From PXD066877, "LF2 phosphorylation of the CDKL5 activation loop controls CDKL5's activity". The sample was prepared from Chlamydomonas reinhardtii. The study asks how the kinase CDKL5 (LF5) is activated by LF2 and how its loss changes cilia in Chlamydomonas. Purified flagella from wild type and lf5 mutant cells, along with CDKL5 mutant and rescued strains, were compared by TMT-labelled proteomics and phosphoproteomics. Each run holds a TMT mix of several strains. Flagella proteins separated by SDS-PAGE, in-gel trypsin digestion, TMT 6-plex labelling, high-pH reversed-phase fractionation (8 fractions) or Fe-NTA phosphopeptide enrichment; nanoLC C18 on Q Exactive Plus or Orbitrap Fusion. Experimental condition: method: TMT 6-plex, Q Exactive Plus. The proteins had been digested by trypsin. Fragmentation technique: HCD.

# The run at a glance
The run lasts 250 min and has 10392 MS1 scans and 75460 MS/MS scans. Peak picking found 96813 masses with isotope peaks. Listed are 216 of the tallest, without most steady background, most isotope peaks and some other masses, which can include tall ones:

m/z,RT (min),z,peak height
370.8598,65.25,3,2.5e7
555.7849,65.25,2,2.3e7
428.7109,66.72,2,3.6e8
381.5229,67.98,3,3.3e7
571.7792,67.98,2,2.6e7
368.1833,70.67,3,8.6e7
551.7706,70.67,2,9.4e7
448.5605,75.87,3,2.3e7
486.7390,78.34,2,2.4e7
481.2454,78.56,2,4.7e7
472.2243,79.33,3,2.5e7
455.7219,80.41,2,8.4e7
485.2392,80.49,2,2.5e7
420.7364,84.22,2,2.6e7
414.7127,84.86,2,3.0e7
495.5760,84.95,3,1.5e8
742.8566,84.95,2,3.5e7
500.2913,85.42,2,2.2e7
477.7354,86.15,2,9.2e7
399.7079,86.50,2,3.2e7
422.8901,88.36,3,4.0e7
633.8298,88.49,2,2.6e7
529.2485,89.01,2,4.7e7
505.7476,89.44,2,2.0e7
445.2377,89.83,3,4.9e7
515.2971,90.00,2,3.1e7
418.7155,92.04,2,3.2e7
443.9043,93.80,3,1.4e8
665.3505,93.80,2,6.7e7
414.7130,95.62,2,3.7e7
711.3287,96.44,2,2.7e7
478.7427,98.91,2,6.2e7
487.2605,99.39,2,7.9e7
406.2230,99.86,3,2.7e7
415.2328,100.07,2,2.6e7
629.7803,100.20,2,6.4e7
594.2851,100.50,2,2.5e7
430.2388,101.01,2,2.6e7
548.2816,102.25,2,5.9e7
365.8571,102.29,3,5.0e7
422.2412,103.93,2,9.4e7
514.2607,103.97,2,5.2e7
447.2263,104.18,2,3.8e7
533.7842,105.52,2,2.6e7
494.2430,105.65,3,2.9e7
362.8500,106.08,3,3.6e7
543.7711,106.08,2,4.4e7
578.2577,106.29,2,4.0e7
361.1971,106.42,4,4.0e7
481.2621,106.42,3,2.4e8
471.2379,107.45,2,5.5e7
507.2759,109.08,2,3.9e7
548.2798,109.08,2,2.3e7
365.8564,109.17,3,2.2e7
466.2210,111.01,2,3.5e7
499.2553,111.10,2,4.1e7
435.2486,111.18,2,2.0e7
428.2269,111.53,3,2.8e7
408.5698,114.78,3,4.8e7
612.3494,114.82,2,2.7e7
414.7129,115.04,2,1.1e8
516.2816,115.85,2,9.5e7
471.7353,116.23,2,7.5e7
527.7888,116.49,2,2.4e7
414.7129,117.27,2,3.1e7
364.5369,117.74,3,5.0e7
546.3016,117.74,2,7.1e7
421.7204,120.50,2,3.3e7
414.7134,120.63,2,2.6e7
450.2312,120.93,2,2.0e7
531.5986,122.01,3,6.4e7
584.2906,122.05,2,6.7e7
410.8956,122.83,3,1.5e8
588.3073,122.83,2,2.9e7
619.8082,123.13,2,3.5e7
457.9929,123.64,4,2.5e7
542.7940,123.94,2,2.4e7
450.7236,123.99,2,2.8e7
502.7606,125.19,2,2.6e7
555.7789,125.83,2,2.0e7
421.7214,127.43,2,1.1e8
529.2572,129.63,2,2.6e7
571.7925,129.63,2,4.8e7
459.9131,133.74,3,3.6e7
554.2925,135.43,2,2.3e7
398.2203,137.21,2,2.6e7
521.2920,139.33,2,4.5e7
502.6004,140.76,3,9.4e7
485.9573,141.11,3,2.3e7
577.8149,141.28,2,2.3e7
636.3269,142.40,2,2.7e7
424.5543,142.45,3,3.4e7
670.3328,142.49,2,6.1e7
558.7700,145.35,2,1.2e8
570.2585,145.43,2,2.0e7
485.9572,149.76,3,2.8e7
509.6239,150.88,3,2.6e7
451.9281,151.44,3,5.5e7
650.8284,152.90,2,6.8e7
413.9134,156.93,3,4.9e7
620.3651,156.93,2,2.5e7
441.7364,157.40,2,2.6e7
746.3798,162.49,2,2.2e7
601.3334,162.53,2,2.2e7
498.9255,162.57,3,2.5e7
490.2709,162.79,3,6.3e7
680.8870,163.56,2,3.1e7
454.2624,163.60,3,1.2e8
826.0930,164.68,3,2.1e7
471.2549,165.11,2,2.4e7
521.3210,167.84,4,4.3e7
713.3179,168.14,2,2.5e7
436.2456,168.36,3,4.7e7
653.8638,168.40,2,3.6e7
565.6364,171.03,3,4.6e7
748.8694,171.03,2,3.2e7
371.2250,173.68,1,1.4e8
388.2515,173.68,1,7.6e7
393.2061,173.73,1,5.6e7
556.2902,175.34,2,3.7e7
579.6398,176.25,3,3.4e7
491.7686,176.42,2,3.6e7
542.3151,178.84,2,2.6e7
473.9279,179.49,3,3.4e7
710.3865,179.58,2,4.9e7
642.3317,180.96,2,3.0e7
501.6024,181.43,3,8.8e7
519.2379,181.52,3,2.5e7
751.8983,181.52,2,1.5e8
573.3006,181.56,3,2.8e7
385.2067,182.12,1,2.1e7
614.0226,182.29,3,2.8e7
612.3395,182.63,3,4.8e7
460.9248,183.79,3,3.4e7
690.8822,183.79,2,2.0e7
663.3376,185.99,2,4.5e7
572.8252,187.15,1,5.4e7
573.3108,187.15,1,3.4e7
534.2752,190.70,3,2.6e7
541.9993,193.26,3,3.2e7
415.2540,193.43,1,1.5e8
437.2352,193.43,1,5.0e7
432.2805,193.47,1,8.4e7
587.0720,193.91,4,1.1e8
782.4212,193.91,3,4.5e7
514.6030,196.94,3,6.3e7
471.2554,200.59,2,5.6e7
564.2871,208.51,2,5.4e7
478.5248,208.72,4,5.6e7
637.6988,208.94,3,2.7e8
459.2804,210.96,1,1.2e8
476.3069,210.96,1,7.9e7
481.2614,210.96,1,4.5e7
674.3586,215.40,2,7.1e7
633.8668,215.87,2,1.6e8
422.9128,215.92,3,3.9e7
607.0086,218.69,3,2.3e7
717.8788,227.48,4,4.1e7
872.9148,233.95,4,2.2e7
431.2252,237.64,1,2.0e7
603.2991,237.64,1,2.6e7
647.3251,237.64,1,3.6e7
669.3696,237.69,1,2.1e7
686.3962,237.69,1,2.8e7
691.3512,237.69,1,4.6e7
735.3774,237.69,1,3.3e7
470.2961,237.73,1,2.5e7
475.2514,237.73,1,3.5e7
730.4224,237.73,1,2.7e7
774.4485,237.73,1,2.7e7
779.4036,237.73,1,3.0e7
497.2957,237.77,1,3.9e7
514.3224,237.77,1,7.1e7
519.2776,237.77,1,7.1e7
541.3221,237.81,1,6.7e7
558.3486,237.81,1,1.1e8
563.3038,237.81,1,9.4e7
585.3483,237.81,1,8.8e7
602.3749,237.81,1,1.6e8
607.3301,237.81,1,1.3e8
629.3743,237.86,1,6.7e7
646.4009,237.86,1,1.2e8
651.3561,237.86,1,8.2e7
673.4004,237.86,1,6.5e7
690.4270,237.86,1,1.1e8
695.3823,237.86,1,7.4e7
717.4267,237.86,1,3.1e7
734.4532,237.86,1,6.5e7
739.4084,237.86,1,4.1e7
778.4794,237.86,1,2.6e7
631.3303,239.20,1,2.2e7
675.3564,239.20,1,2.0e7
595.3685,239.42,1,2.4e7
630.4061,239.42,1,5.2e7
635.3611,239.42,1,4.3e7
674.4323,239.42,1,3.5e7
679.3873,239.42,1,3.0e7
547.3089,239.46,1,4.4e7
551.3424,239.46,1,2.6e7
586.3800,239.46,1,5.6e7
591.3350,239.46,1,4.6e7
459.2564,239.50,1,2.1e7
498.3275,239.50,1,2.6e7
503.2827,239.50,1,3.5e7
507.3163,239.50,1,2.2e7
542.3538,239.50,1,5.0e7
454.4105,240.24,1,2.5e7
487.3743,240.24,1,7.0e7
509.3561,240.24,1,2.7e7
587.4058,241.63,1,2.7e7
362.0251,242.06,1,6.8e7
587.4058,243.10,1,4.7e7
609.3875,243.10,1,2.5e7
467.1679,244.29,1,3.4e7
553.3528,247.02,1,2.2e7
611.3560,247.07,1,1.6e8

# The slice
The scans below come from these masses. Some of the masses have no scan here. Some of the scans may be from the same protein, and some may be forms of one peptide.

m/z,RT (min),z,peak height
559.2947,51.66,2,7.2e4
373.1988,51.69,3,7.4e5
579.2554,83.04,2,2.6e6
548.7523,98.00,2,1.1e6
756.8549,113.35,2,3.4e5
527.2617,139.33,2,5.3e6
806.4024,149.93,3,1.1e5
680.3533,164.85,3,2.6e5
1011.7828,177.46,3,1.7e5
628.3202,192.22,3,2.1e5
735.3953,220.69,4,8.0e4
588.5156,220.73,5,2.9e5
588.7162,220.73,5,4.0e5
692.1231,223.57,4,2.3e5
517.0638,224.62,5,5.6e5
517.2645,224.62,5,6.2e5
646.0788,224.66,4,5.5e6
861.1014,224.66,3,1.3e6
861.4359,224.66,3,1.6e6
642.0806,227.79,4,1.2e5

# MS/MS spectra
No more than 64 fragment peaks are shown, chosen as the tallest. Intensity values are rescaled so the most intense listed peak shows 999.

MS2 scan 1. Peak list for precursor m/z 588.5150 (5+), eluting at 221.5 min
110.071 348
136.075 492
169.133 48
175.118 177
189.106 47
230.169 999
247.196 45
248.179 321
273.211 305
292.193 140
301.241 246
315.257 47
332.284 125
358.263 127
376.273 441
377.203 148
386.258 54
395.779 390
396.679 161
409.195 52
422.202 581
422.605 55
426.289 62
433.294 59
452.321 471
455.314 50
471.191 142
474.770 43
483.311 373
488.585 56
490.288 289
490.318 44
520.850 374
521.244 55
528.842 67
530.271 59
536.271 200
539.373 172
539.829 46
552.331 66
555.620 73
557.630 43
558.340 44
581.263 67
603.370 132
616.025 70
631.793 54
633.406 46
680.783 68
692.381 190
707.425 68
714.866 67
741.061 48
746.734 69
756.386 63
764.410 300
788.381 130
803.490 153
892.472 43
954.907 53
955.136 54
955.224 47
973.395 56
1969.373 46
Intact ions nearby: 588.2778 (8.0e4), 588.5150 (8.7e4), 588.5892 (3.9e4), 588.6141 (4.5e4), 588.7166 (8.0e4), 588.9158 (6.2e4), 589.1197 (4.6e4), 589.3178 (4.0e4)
Sequence: [TMT6plex]-M[Oxidation]LIYGGDERPDT[Phospho]PQHIGK[TMT6plex]K[TMT6plex]
ID confidence: fairly confident
Interpreted peaks: [(110.071, "H immonium"), (136.075, "Y immonium"), (230.169, "intact tag"), (358.263, "y1-H2O"), (376.273, "y1"), (377.203, "b1"), (395.779, "y3²⁺"), (422.605, "y7³⁺"), (426.289, "b2-CH4SO"), (452.321, "y4²⁺"), (490.288, "b2"), (520.850, "y5²⁺"), (539.373, "b3-CH4SO"), (603.370, "b3"), (633.406, "y7²⁺"), (788.381, "b12-H3PO4²⁺")]

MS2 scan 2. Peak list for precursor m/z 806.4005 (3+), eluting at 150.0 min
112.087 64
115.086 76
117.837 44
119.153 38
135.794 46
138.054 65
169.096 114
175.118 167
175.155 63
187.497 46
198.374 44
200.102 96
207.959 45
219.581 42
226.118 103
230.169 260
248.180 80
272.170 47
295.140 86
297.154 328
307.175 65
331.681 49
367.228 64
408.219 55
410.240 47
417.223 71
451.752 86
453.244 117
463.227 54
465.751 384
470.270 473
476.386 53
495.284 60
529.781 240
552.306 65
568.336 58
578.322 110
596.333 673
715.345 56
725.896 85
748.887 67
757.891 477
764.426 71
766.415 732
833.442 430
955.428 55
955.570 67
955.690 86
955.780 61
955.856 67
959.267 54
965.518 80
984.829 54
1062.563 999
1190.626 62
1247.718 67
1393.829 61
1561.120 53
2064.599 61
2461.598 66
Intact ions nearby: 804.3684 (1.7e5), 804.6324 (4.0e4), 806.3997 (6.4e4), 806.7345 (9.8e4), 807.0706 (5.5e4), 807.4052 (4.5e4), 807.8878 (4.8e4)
Sequence: [TMT6plex]-HAGTPAS[Phospho]PQAQPAQPAQPPTR
ID confidence: confident
Interpreted peaks: [(112.087, "R-NH3 immonium"), (169.096, "PA internal"), (175.118, "y1"), (200.102, "QA internal"), (226.118, "PQ internal"), (230.169, "intact tag"), (297.154, "PQA internal"), (367.228, "b1"), (417.223, "b7-H3PO4²⁺"), (453.244, "y4-NH3"), (465.751, "b8-H3PO4²⁺"), (470.270, "y4"), (495.284, "b3"), (529.781, "b9-H3PO4²⁺"), (568.336, "a4"), (578.322, "b4-H2O"), (596.333, "b4"), (764.426, "b6"), (766.415, "y7"), (833.442, "b7-H3PO4"), (965.518, "y9"), (1062.563, "y10"), (1190.626, "y11")]

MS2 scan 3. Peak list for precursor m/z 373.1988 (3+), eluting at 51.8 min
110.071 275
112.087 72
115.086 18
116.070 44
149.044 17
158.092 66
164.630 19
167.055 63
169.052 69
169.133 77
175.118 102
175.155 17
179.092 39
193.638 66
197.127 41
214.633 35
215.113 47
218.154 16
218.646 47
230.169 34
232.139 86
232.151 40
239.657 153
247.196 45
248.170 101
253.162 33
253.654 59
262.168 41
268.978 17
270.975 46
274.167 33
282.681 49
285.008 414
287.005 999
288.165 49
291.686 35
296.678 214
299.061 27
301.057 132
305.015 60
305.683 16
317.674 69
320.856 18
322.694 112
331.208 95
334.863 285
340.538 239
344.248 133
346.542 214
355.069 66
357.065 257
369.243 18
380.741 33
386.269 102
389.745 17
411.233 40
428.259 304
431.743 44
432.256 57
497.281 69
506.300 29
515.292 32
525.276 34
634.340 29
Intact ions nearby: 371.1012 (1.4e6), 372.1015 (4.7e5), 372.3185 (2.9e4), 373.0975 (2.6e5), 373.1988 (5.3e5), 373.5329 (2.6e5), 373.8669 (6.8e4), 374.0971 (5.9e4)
Sequence: [TMT6plex]-RHS[Phospho]PVGR
ID confidence: confident
Interpreted peaks: [(110.071, "H immonium"), (112.087, "R-NH3 immonium"), (158.092, "y1-NH3"), (175.118, "y1"), (193.638, "b1²⁺"), (214.633, "y4²⁺"), (215.113, "y2-NH3"), (230.169, "intact tag"), (232.139, "y2"), (253.162, "b2-H2O²⁺"), (253.654, "b2-NH3²⁺"), (262.168, "b2²⁺"), (296.678, "b3-H3PO4²⁺"), (317.674, "y6-H3PO4²⁺"), (331.208, "y3"), (340.538, "p-H3PO4³⁺"), (386.269, "b1"), (411.233, "y4-NH3"), (428.259, "y4"), (497.281, "y5-H3PO4"), (506.300, "b2-NH3"), (634.340, "y6-H3PO4")]

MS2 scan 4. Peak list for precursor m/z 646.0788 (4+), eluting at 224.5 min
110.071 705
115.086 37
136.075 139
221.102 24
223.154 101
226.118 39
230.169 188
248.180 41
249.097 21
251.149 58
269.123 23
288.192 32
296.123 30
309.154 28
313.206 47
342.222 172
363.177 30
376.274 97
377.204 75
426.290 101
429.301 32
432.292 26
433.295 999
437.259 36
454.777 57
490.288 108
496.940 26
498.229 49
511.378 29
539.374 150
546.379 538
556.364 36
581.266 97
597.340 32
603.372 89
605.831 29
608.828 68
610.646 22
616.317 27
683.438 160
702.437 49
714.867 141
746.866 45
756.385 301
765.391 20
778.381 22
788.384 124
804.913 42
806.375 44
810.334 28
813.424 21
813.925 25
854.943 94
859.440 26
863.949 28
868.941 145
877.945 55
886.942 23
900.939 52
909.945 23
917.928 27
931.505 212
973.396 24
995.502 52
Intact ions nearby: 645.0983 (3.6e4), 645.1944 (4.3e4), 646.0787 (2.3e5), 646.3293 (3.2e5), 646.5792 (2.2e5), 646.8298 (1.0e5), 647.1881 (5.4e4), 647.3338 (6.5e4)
Against scan 1, this peptide measures about 357.25 Da lighter. The peaks in common include that scan's b1, b2, b3 and y1. Moved by the same mass, divided by the ion's charge: that scan's y5²⁺ to 342.222 (y4²⁺ here), y7²⁺ to 454.777 (y6²⁺ here).
Sequence: [TMT6plex]-M[Oxidation]LIYGGDERPDT[Phospho]PQHIGK[TMT6plex]
ID confidence: confident
Interpreted peaks: [(110.071, "H immonium"), (136.075, "Y immonium"), (223.154, "HI-CO internal"), (226.118, "PQ internal"), (230.169, "intact tag"), (251.149, "HI internal"), (342.222, "y4²⁺"), (363.177, "PQH internal"), (376.274, "y1"), (377.204, "b1"), (426.290, "b2-CH4SO"), (433.295, "y2"), (454.777, "y6²⁺"), (490.288, "b2"), (498.229, "DERP internal"), (539.374, "b3-CH4SO"), (546.379, "y3"), (603.372, "b3"), (683.438, "y4"), (702.437, "b4-CH4SO"), (746.866, "b11²⁺"), (788.384, "b12-H3PO4²⁺"), (859.440, "y14-H3PO4²⁺"), (900.939, "b14-H3PO4²⁺"), (931.505, "b7-CH4SO"), (995.502, "b7")]

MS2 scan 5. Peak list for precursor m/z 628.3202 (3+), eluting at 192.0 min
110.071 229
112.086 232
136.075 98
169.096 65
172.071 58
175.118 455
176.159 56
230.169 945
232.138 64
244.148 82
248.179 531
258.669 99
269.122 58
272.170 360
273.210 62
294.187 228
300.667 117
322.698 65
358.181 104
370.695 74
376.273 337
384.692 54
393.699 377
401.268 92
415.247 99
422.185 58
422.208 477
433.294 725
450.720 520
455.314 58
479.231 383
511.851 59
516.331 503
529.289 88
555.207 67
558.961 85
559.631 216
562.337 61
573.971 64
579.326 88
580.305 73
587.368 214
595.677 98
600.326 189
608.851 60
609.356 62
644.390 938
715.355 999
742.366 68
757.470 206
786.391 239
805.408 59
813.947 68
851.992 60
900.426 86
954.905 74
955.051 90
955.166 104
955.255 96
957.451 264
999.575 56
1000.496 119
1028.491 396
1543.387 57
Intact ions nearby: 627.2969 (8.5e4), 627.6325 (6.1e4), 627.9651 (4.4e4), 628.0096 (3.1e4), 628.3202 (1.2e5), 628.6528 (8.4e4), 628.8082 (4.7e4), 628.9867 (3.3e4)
Sequence: [TMT6plex]-GGAGGADAGGGALGAT[Phospho]GK[TMT6plex]
ID confidence: confident
Interpreted peaks: [(172.071, "GGG internal"), (230.169, "intact tag"), (258.669, "y3-H3PO4²⁺"), (294.187, "y4-H3PO4²⁺"), (322.698, "y5-H3PO4²⁺"), (376.273, "y1"), (415.247, "b3"), (433.294, "y2"), (516.331, "y3-H3PO4"), (529.289, "b5"), (587.368, "y4-H3PO4"), (600.326, "b6"), (644.390, "y5-H3PO4"), (715.355, "b7"), (742.366, "y5"), (757.470, "y6-H3PO4"), (786.391, "b8"), (900.426, "b10"), (957.451, "b11"), (999.575, "y10-H3PO4"), (1000.496, "a12"), (1028.491, "b12")]

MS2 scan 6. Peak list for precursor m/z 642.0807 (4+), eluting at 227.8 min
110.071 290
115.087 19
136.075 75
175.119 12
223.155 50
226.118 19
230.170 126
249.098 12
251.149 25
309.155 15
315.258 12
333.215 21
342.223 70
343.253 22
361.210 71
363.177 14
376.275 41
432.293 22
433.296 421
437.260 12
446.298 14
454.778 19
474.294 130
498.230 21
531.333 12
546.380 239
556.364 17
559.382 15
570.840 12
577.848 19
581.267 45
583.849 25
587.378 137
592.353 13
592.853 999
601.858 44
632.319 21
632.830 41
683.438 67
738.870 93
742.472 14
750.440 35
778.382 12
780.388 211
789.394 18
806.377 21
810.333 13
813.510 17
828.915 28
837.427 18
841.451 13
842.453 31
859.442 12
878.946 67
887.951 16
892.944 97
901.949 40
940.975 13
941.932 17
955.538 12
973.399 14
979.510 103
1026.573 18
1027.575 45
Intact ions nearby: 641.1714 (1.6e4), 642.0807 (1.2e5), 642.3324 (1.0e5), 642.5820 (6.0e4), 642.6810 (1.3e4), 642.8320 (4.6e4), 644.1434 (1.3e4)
Relative to scan 4, the neutral mass is about 15.99 Da lighter. Shared peaks include scan 4's y1, y2, y3, y4, y4²⁺ and y6²⁺. Moved by the same mass, divided by the ion's charge: that scan's b1 to 361.210, b2 to 474.294, b3 to 587.378, b7 to 979.510, b11²⁺ to 738.870.
Sequence: [TMT6plex]-MLIYGGDERPDT[Phospho]PQHIGK[TMT6plex]
ID confidence: confident
Interpreted peaks: [(110.071, "H immonium"), (136.075, "Y immonium"), (223.155, "HI-CO internal"), (226.118, "PQ internal"), (230.170, "intact tag"), (251.149, "HI internal"), (333.215, "a1"), (342.223, "y4²⁺"), (361.210, "b1"), (363.177, "PQH internal"), (376.275, "y1"), (433.296, "y2"), (446.298, "a2"), (454.778, "y6²⁺"), (474.294, "b2"), (498.230, "DERP internal"), (546.380, "y3"), (559.382, "a3"), (587.378, "b3"), (632.830, "b9²⁺"), (683.438, "y4"), (738.870, "b11²⁺"), (750.440, "b4"), (780.388, "b12-H3PO4²⁺"), (828.915, "b13-H3PO4²⁺"), (859.442, "y14-H3PO4²⁺"), (892.944, "b14-H3PO4²⁺"), (940.975, "y15-H3PO4²⁺"), (941.932, "b14²⁺"), (979.510, "b7")]

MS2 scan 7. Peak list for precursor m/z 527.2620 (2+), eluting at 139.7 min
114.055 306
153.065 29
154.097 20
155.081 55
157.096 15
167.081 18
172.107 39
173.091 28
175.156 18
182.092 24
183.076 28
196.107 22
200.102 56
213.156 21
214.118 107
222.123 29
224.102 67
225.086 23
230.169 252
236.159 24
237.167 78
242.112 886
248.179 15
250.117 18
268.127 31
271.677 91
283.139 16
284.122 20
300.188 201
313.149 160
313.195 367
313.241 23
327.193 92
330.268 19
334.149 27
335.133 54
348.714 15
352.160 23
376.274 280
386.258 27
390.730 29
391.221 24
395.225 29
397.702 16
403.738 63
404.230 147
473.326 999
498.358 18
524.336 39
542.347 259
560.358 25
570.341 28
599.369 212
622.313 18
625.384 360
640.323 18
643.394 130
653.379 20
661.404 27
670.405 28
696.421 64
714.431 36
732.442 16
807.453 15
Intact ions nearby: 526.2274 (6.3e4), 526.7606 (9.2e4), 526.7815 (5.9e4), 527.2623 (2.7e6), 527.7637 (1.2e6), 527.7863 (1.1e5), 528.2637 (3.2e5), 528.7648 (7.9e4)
Sequence: [Acetyl]-AQATS[Phospho]PK[TMT6plex]
ID confidence: confident
Interpreted peaks: [(114.055, "b1"), (155.081, "AT-H2O internal"), (172.107, "QA-CO internal"), (173.091, "AT internal"), (200.102, "QA internal"), (214.118, "a2"), (224.102, "b2-H2O"), (225.086, "b2-NH3"), (230.169, "intact tag"), (242.112, "b2"), (313.149, "b3"), (376.274, "y1"), (397.702, "y5-H2O²⁺"), (473.326, "y2"), (542.347, "y3-H3PO4"), (622.313, "y3-H2O"), (640.323, "y3"), (643.394, "y4-H3PO4"), (714.431, "y5-H3PO4")]

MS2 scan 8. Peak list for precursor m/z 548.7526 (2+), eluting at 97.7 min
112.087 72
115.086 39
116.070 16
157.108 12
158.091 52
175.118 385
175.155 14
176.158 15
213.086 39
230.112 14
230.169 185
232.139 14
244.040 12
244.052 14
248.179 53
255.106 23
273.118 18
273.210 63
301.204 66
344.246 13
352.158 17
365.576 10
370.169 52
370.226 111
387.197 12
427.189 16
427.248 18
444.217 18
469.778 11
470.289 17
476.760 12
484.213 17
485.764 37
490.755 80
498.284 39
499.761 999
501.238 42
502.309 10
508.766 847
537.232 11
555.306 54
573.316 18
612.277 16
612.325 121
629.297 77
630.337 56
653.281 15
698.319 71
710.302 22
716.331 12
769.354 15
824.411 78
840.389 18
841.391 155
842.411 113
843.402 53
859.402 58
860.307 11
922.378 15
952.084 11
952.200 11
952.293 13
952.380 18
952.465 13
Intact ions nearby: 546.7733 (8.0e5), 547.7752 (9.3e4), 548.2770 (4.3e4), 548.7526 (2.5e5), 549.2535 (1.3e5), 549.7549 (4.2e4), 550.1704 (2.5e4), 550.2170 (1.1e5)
Sequence: [TMT6plex]-AS[Phospho]GAGGPDR
ID confidence: confident
Interpreted peaks: [(112.087, "R-NH3 immonium"), (157.108, "y1-H2O"), (158.091, "y1-NH3"), (175.118, "y1"), (213.086, "PD internal"), (230.169, "intact tag"), (273.118, "y2-NH3"), (273.210, "a1"), (301.204, "b1"), (370.169, "y3-NH3"), (370.226, "b2-H3PO4"), (387.197, "y3"), (427.189, "y4-NH3"), (427.248, "b3-H3PO4"), (444.217, "y4"), (484.213, "y5-NH3"), (498.284, "b4-H3PO4"), (499.761, "p-H3PO4²⁺"), (501.238, "y5"), (555.306, "b5-H3PO4"), (612.325, "b6-H3PO4"), (629.297, "y7"), (653.281, "b5"), (698.319, "y8-H3PO4"), (710.302, "b6"), (824.411, "b8-H3PO4"), (922.378, "b8")]

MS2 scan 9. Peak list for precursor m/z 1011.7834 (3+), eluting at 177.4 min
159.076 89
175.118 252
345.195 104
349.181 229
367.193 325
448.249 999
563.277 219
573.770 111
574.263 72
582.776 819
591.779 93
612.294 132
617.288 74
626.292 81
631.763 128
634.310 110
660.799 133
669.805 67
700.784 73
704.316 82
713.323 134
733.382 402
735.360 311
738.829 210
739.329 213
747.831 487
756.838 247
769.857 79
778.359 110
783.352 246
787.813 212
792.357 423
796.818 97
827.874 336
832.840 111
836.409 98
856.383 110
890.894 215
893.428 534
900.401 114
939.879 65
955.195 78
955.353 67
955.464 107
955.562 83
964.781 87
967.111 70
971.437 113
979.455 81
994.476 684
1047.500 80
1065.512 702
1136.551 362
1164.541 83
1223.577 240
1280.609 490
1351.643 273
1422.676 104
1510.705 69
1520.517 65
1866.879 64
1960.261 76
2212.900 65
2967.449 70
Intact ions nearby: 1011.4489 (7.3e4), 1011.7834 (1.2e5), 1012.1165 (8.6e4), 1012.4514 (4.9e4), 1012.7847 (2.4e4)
Sequence: [TMT6plex]-DRYS[Phospho]GTGTDSSSSAAGSAATGTTADVSSR picked at isotope +1
ID confidence: fairly confident
Other possibilities: [TMT6plex]-DRYSGT[Phospho]GTDSSSSAAGSAATGTTADVSSR picked at isotope +1 [doubtful]
Too few site-determining ions to place the modification firmly.
Interpreted peaks (best match): [(159.076, "GT internal"), (175.118, "y1"), (345.195, "b1"), (349.181, "y3"), (367.193, "b4-H3PO4²⁺"), (448.249, "y4"), (563.277, "y5"), (582.776, "b9-H3PO4²⁺"), (612.294, "y13²⁺"), (617.288, "y6-NH3"), (626.292, "b10-H3PO4²⁺"), (631.763, "b9²⁺"), (634.310, "y6"), (669.805, "b11-H3PO4²⁺"), (713.323, "b12-H3PO4²⁺"), (733.382, "b4-H3PO4"), (735.360, "y7"), (756.838, "b13-H3PO4²⁺"), (792.357, "b14-H3PO4²⁺"), (796.818, "b13-H2O²⁺"), (827.874, "b15-H3PO4²⁺"), (832.840, "b14-NH3²⁺"), (836.409, "y8"), (856.383, "b16-H3PO4²⁺"), (893.428, "y9"), (939.879, "b17-H2O²⁺"), (994.476, "y10"), (1047.500, "y11-H2O"), (1065.512, "y11"), (1136.551, "y12"), (1164.541, "b9-H3PO4"), (1223.577, "y13"), (1280.609, "y14"), (1351.643, "y15"), (1422.676, "y16")]

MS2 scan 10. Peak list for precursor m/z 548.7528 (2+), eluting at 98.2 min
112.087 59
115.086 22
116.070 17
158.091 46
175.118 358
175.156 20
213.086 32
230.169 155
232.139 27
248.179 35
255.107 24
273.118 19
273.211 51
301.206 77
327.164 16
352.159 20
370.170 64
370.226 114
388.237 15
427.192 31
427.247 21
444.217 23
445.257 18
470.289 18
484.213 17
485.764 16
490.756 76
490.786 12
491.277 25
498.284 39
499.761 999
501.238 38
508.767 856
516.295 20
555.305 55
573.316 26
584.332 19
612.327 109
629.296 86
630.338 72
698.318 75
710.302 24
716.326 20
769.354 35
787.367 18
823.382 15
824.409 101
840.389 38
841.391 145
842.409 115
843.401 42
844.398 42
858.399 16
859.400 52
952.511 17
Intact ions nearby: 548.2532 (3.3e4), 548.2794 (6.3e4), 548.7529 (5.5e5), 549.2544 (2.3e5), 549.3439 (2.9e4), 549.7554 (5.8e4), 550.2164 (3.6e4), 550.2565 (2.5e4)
Same precursor as scan 8. Recurring here: that scan's b1, b6, y1, y4, y5 and y7.
Sequence: [TMT6plex]-AS[Phospho]GAGGPDR
ID confidence: confident
Interpreted peaks: [(112.087, "R-NH3 immonium"), (158.091, "y1-NH3"), (175.118, "y1"), (213.086, "PD internal"), (230.169, "intact tag"), (273.118, "y2-NH3"), (273.211, "a1"), (301.206, "b1"), (370.170, "y3-NH3"), (370.226, "b2-H3PO4"), (427.192, "y4-NH3"), (427.247, "b3-H3PO4"), (444.217, "y4"), (484.213, "y5-NH3"), (498.284, "b4-H3PO4"), (499.761, "p-H3PO4²⁺"), (501.238, "y5"), (555.305, "b5-H3PO4"), (612.327, "b6-H3PO4"), (629.296, "y7"), (698.318, "y8-H3PO4"), (710.302, "b6"), (824.409, "b8-H3PO4")]

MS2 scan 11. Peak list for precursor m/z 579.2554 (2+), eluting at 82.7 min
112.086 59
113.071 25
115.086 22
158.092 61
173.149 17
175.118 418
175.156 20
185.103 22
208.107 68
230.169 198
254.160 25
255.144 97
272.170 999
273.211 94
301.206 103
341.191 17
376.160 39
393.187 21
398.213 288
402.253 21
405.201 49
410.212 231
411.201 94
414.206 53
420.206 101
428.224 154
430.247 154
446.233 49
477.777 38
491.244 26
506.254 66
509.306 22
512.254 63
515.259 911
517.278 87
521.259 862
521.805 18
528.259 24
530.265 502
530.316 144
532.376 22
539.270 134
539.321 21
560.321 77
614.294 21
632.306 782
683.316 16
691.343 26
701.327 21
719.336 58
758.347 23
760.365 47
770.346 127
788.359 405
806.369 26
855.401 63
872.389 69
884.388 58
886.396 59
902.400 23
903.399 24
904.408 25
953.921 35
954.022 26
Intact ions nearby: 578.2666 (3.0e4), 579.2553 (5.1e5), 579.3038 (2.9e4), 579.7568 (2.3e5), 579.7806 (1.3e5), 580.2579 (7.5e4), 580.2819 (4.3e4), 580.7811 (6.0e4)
Sequence: [TMT6plex]-AESDSS[Phospho]PR
ID confidence: confident
Interpreted peaks: [(112.086, "R-NH3 immonium"), (158.092, "y1-NH3"), (175.118, "y1"), (230.169, "intact tag"), (254.160, "y2-H2O"), (255.144, "y2-NH3"), (272.170, "y2"), (273.211, "a1"), (301.206, "b1"), (341.191, "y3-H3PO4"), (402.253, "a2"), (428.224, "y4-H3PO4"), (430.247, "b2"), (517.278, "b3"), (530.265, "p-H3PO4²⁺"), (614.294, "b4-H2O"), (632.306, "b4"), (691.343, "a5"), (701.327, "b5-H2O"), (719.336, "b5"), (788.359, "b6-H3PO4")]

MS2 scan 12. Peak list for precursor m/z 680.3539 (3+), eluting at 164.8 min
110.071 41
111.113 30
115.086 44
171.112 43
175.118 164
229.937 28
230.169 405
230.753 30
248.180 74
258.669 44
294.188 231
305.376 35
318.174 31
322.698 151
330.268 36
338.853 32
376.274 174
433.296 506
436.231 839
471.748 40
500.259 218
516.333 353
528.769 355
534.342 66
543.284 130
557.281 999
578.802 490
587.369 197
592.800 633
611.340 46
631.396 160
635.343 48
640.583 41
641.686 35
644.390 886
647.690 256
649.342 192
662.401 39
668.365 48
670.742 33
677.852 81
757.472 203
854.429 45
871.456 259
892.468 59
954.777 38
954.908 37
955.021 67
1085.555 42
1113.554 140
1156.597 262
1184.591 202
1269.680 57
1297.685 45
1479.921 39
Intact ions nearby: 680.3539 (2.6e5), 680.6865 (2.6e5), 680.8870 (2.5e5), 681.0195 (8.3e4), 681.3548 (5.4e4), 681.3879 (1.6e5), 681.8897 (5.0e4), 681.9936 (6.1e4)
Against scan 5, this peptide measures about 156.10 Da heavier. Shared peaks include scan 5's y1 and y2. Moved by the same mass: that scan's b7 to 871.456 (b8 here), b11 to 1113.554 (b12 here), b12 to 1184.591 (b13 here).
Sequence: [TMT6plex]-RGGAGGADAGGGALGAT[Phospho]GK[TMT6plex]
ID confidence: confident
Interpreted peaks: [(171.112, "LG internal"), (230.169, "intact tag"), (258.669, "y3-H3PO4²⁺"), (294.188, "y4-H3PO4²⁺"), (322.698, "y5-H3PO4²⁺"), (376.274, "y1"), (433.296, "y2"), (436.231, "b8²⁺"), (471.748, "b9²⁺"), (500.259, "b10²⁺"), (516.333, "y3-H3PO4"), (528.769, "b11²⁺"), (557.281, "b12²⁺"), (587.369, "y4-H3PO4"), (592.800, "b13²⁺"), (611.340, "b5-NH3"), (644.390, "y5-H3PO4"), (647.690, "p-H3PO4³⁺"), (649.342, "b14²⁺"), (668.365, "b6-NH3"), (677.852, "b15²⁺"), (757.472, "y6-H3PO4"), (854.429, "b8-NH3"), (871.456, "b8"), (1085.555, "a12"), (1113.554, "b12"), (1156.597, "a13"), (1184.591, "b13"), (1269.680, "a14"), (1297.685, "b14")]

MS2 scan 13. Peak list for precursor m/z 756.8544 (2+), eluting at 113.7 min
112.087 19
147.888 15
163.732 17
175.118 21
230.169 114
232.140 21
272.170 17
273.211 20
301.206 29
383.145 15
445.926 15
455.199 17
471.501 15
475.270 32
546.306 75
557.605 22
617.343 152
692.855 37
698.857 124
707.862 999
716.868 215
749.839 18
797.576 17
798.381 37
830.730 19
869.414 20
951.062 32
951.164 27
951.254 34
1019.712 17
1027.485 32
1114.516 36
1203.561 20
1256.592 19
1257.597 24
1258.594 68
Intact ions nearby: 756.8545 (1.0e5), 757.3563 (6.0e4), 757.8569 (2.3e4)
Sequence: [TMT6plex]-ASSAAPAS[Phospho]AGGGSGR
ID confidence: tentative
Other possibilities: [TMT6plex]-ASSAAPASAGGGS[Phospho]GR [tentative]
Too few site-determining ions to place the modification firmly.
Interpreted peaks (best match): [(112.087, "R-NH3 immonium"), (175.118, "y1"), (230.169, "intact tag"), (232.140, "y2"), (273.211, "a1"), (301.206, "b1"), (475.270, "b3"), (546.306, "b4"), (617.343, "b5"), (707.862, "p-H3PO4²⁺"), (798.381, "y10-H3PO4"), (869.414, "y11-H3PO4"), (1027.485, "y13-H3PO4"), (1114.516, "y14-H3PO4")]

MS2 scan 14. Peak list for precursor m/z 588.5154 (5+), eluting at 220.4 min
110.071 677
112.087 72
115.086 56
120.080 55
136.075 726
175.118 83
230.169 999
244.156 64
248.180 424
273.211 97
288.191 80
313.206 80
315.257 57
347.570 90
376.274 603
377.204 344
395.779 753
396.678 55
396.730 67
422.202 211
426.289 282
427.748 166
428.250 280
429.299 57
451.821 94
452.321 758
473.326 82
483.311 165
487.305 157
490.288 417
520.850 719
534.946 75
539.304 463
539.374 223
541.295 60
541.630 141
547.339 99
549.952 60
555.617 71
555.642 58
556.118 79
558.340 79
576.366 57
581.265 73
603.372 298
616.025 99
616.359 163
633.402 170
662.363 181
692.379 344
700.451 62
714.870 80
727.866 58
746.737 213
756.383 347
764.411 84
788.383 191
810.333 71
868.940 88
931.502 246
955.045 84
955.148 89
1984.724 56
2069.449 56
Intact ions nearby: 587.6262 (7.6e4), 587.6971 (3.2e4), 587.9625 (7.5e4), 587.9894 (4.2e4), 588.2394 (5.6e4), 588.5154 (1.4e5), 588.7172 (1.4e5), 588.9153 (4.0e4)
Same precursor as scan 1. The peaks in common include that scan's b1, b2, b3, y1, y3²⁺, y4²⁺, y5²⁺ and y7²⁺.
Sequence: [TMT6plex]-M[Oxidation]LIYGGDERPDT[Phospho]PQHIGK[TMT6plex]K[TMT6plex]
ID confidence: fairly confident
Interpreted peaks: [(110.071, "H immonium"), (112.087, "R-NH3 immonium"), (136.075, "Y immonium"), (230.169, "intact tag"), (347.570, "y5³⁺"), (376.274, "y1"), (377.204, "b1"), (395.779, "y3²⁺"), (426.289, "b2-CH4SO"), (452.321, "y4²⁺"), (490.288, "b2"), (520.850, "y5²⁺"), (539.374, "b3-CH4SO"), (576.366, "y6-NH3²⁺"), (603.372, "b3"), (633.402, "y7²⁺"), (788.383, "b12-H3PO4²⁺"), (931.502, "b7-CH4SO")]

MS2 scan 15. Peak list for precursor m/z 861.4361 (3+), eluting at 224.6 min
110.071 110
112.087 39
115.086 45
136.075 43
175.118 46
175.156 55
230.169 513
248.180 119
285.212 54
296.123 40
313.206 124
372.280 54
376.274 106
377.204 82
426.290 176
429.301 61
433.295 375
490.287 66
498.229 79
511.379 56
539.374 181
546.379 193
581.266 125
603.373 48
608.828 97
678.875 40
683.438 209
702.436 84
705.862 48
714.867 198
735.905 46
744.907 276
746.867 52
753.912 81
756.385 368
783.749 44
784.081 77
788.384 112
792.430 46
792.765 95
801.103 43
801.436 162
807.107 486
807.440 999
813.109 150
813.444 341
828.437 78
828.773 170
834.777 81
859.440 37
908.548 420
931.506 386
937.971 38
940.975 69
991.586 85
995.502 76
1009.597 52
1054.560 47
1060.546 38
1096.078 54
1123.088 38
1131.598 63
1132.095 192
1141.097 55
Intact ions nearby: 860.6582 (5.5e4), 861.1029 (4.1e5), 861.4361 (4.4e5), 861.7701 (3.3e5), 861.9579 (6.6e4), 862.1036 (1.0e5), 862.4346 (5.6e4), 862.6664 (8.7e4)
Sequence: [TMT6plex]-M[Oxidation]LIYGGDERPDT[Phospho]PQHIGK[TMT6plex] picked at isotope +1
ID confidence: confident
Interpreted peaks: [(110.071, "H immonium"), (112.087, "R-NH3 immonium"), (136.075, "Y immonium"), (230.169, "intact tag"), (376.274, "y1"), (377.204, "b1"), (426.290, "b2-CH4SO"), (433.295, "y2"), (490.287, "b2"), (498.229, "DERP internal"), (539.374, "b3-CH4SO"), (546.379, "y3"), (603.373, "b3"), (683.438, "y4"), (702.436, "b4-CH4SO"), (744.907, "y11-H3PO4²⁺"), (746.867, "b11²⁺"), (788.384, "b12-H3PO4²⁺"), (828.437, "p-H3PO4³⁺"), (828.773, "p-H3PO4³⁺ isotope"), (859.440, "y14-H3PO4²⁺"), (908.548, "y6"), (931.506, "b7-CH4SO"), (940.975, "y15-H3PO4²⁺"), (991.586, "y7-H3PO4"), (995.502, "b7"), (1060.546, "b8-CH4SO")]

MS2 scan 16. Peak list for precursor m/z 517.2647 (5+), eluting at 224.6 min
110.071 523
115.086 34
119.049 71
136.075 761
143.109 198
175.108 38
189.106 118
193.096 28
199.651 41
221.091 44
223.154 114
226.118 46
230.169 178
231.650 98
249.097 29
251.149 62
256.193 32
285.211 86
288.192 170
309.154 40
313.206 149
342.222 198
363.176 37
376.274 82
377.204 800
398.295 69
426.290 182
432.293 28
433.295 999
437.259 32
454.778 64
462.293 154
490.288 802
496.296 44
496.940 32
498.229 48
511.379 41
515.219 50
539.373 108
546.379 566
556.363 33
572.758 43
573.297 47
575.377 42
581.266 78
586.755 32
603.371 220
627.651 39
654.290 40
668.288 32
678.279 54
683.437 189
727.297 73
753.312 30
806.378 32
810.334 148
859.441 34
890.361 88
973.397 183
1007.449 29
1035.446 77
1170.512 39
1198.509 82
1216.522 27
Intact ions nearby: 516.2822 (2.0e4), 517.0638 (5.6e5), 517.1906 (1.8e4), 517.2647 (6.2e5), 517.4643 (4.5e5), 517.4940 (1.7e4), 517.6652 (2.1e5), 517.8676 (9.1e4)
Sequence: [TMT6plex]-M[Oxidation]LIYGGDERPDT[Phospho]PQHIGK[TMT6plex] picked at isotope +1
ID confidence: confident
Interpreted peaks: [(110.071, "H immonium"), (136.075, "Y immonium"), (193.096, "YG-CO internal"), (221.091, "YG internal"), (223.154, "HI-CO internal"), (226.118, "PQ internal"), (230.169, "intact tag"), (251.149, "HI internal"), (342.222, "y4²⁺"), (363.176, "PQH internal"), (376.274, "y1"), (377.204, "b1"), (426.290, "b2-CH4SO"), (433.295, "y2"), (454.778, "y6²⁺"), (462.293, "a2"), (490.288, "b2"), (496.296, "y7-H3PO4²⁺"), (498.229, "DERP internal"), (539.373, "b3-CH4SO"), (546.379, "y3"), (575.377, "a3"), (603.371, "b3"), (683.437, "y4"), (859.441, "y14-H3PO4²⁺")]

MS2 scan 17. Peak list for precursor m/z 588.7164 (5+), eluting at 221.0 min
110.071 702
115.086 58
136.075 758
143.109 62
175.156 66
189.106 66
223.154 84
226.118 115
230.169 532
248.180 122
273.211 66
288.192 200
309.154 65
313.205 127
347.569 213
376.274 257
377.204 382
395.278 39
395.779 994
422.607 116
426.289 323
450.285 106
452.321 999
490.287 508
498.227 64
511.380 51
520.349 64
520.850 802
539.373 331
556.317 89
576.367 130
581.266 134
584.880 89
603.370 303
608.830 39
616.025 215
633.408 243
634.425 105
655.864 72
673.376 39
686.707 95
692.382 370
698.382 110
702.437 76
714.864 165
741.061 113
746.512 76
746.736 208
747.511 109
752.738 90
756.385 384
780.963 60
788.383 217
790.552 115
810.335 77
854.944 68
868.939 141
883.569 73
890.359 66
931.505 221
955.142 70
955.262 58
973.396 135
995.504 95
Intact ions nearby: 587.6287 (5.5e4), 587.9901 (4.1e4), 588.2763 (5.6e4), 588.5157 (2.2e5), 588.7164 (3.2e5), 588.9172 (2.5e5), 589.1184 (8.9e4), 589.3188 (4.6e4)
Sequence: [TMT6plex]-M[Oxidation]LIYGGDERPDT[Phospho]PQHIGK[TMT6plex]K[TMT6plex] picked at isotope +1
ID confidence: fairly confident
Interpreted peaks: [(110.071, "H immonium"), (136.075, "Y immonium"), (226.118, "PQ internal"), (230.169, "intact tag"), (347.569, "y5³⁺"), (376.274, "y1"), (377.204, "b1"), (395.779, "y3²⁺"), (422.607, "y7³⁺"), (426.289, "b2-CH4SO"), (452.321, "y4²⁺"), (490.287, "b2"), (498.227, "DERP internal"), (520.850, "y5²⁺"), (539.373, "b3-CH4SO"), (576.367, "y6-NH3²⁺"), (584.880, "y6²⁺"), (603.370, "b3"), (633.408, "y7²⁺"), (702.437, "b4-CH4SO"), (780.963, "y10-H3PO4²⁺"), (788.383, "b12-H3PO4²⁺"), (790.552, "y3"), (931.505, "b7-CH4SO"), (995.504, "b7")]

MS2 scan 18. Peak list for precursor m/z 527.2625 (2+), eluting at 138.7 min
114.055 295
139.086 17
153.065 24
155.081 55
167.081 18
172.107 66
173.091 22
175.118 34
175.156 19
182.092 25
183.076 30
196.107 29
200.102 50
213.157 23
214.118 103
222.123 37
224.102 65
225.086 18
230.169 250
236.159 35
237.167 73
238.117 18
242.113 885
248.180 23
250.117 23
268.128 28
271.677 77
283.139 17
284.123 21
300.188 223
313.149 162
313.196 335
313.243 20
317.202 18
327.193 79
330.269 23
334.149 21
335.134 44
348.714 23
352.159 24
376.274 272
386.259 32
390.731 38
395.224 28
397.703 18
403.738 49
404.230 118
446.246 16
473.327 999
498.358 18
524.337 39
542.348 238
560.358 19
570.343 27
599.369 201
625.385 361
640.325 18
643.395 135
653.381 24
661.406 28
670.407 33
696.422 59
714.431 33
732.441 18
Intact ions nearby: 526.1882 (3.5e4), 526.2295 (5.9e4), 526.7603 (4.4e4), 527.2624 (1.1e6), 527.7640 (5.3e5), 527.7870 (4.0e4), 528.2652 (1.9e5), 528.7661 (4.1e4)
The same precursor as scan 7. Shared peaks include scan 7's b1, b2, b3, y1, y2 and y3.
Sequence: [Acetyl]-AQATS[Phospho]PK[TMT6plex]
ID confidence: confident
Interpreted peaks: [(114.055, "b1"), (155.081, "AT-H2O internal"), (172.107, "QA-CO internal"), (173.091, "AT internal"), (200.102, "QA internal"), (214.118, "a2"), (224.102, "b2-H2O"), (225.086, "b2-NH3"), (230.169, "intact tag"), (242.113, "b2"), (313.149, "b3"), (376.274, "y1"), (397.703, "y5-H2O²⁺"), (473.327, "y2"), (542.348, "y3-H3PO4"), (640.325, "y3"), (643.395, "y4-H3PO4"), (714.431, "y5-H3PO4")]

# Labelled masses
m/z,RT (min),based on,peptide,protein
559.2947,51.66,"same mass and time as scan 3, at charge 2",[TMT6plex]-RHS[Phospho]PVGR,Uncharacterized protein (A0A2K3DVM8)
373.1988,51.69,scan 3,[TMT6plex]-RHS[Phospho]PVGR,Uncharacterized protein (A0A2K3DVM8)
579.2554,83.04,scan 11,[TMT6plex]-AESDSS[Phospho]PR,Uncharacterized protein (A0A2K3DVM8)
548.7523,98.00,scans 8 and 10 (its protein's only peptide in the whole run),[TMT6plex]-AS[Phospho]GAGGPDR,Protein kinase domain-containing protein (A0A2K3DF38) (rests on one peptide)
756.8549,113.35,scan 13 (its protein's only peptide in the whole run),[TMT6plex]-ASSAAPAS[Phospho]AGGGSGR (site uncertain),Uncharacterized protein (A0A2K3E7R2) (rests on one peptide)
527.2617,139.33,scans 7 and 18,[Acetyl]-AQATS[Phospho]PK[TMT6plex],Uncharacterized protein (A0A2K3DGZ5)
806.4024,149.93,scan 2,[TMT6plex]-HAGTPAS[Phospho]PQAQPAQPAQPPTR,EF-hand domain-containing protein (A0A2K3CV39)
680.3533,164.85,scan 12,[TMT6plex]-RGGAGGADAGGGALGAT[Phospho]GK[TMT6plex],Uncharacterized protein (A0A2K3D452)
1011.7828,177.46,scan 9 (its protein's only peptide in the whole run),[TMT6plex]-DRYS[Phospho]GTGTDSSSSAAGSAATGTTADVSSR picked at isotope +1 (site uncertain),Protein kinase domain-containing protein (A0A2K3DF38) (rests on one peptide)
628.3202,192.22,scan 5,[TMT6plex]-GGAGGADAGGGALGAT[Phospho]GK[TMT6plex],Uncharacterized protein (A0A2K3D452)
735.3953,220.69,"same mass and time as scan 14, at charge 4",[TMT6plex]-M[Oxidation]LIYGGDERPDT[Phospho]PQHIGK[TMT6plex]K[TMT6plex],Uncharacterized protein (A0A2K3DGZ5)
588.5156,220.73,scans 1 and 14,[TMT6plex]-M[Oxidation]LIYGGDERPDT[Phospho]PQHIGK[TMT6plex]K[TMT6plex],Uncharacterized protein (A0A2K3DGZ5)
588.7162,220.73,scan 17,[TMT6plex]-M[Oxidation]LIYGGDERPDT[Phospho]PQHIGK[TMT6plex]K[TMT6plex] picked at isotope +1,Uncharacterized protein (A0A2K3DGZ5)
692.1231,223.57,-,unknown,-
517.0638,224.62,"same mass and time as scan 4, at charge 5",[TMT6plex]-M[Oxidation]LIYGGDERPDT[Phospho]PQHIGK[TMT6plex],Uncharacterized protein (A0A2K3DGZ5)
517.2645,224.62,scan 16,[TMT6plex]-M[Oxidation]LIYGGDERPDT[Phospho]PQHIGK[TMT6plex] picked at isotope +1,Uncharacterized protein (A0A2K3DGZ5)
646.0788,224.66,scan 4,[TMT6plex]-M[Oxidation]LIYGGDERPDT[Phospho]PQHIGK[TMT6plex],Uncharacterized protein (A0A2K3DGZ5)
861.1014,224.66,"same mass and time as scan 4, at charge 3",[TMT6plex]-M[Oxidation]LIYGGDERPDT[Phospho]PQHIGK[TMT6plex],Uncharacterized protein (A0A2K3DGZ5)
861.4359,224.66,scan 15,[TMT6plex]-M[Oxidation]LIYGGDERPDT[Phospho]PQHIGK[TMT6plex] picked at isotope +1,Uncharacterized protein (A0A2K3DGZ5)
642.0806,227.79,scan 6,[TMT6plex]-MLIYGGDERPDT[Phospho]PQHIGK[TMT6plex],Uncharacterized protein (A0A2K3DGZ5)

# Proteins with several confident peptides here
- Scans 1, 4, 6, 7, 14, 15, 16, 17 and 18: 3 peptides of Uncharacterized protein (CHLRE_08g367550v5, A0A2K3DGZ5). These scans cover residues 2-8 and 27-45 of its 127 residues.
- Scans 3 and 11: 2 peptides of Uncharacterized protein (CHLRE_03g149550v5, A0A2K3DVM8). These scans cover residues 163-169 and 786-793 of its 913 residues.
- Scans 5 and 12: 2 peptides of Uncharacterized protein (CHLRE_12g522150v5, A0A2K3D452). These scans cover residues 373-391 of its 571 residues.
- Scans 8, 9 and 10: 2 peptides of Protein kinase domain-containing protein (CHLRE_09g402478v5, A0A2K3DF38). These scans cover residues 431-459 and 1104-1112 of its 1480 residues.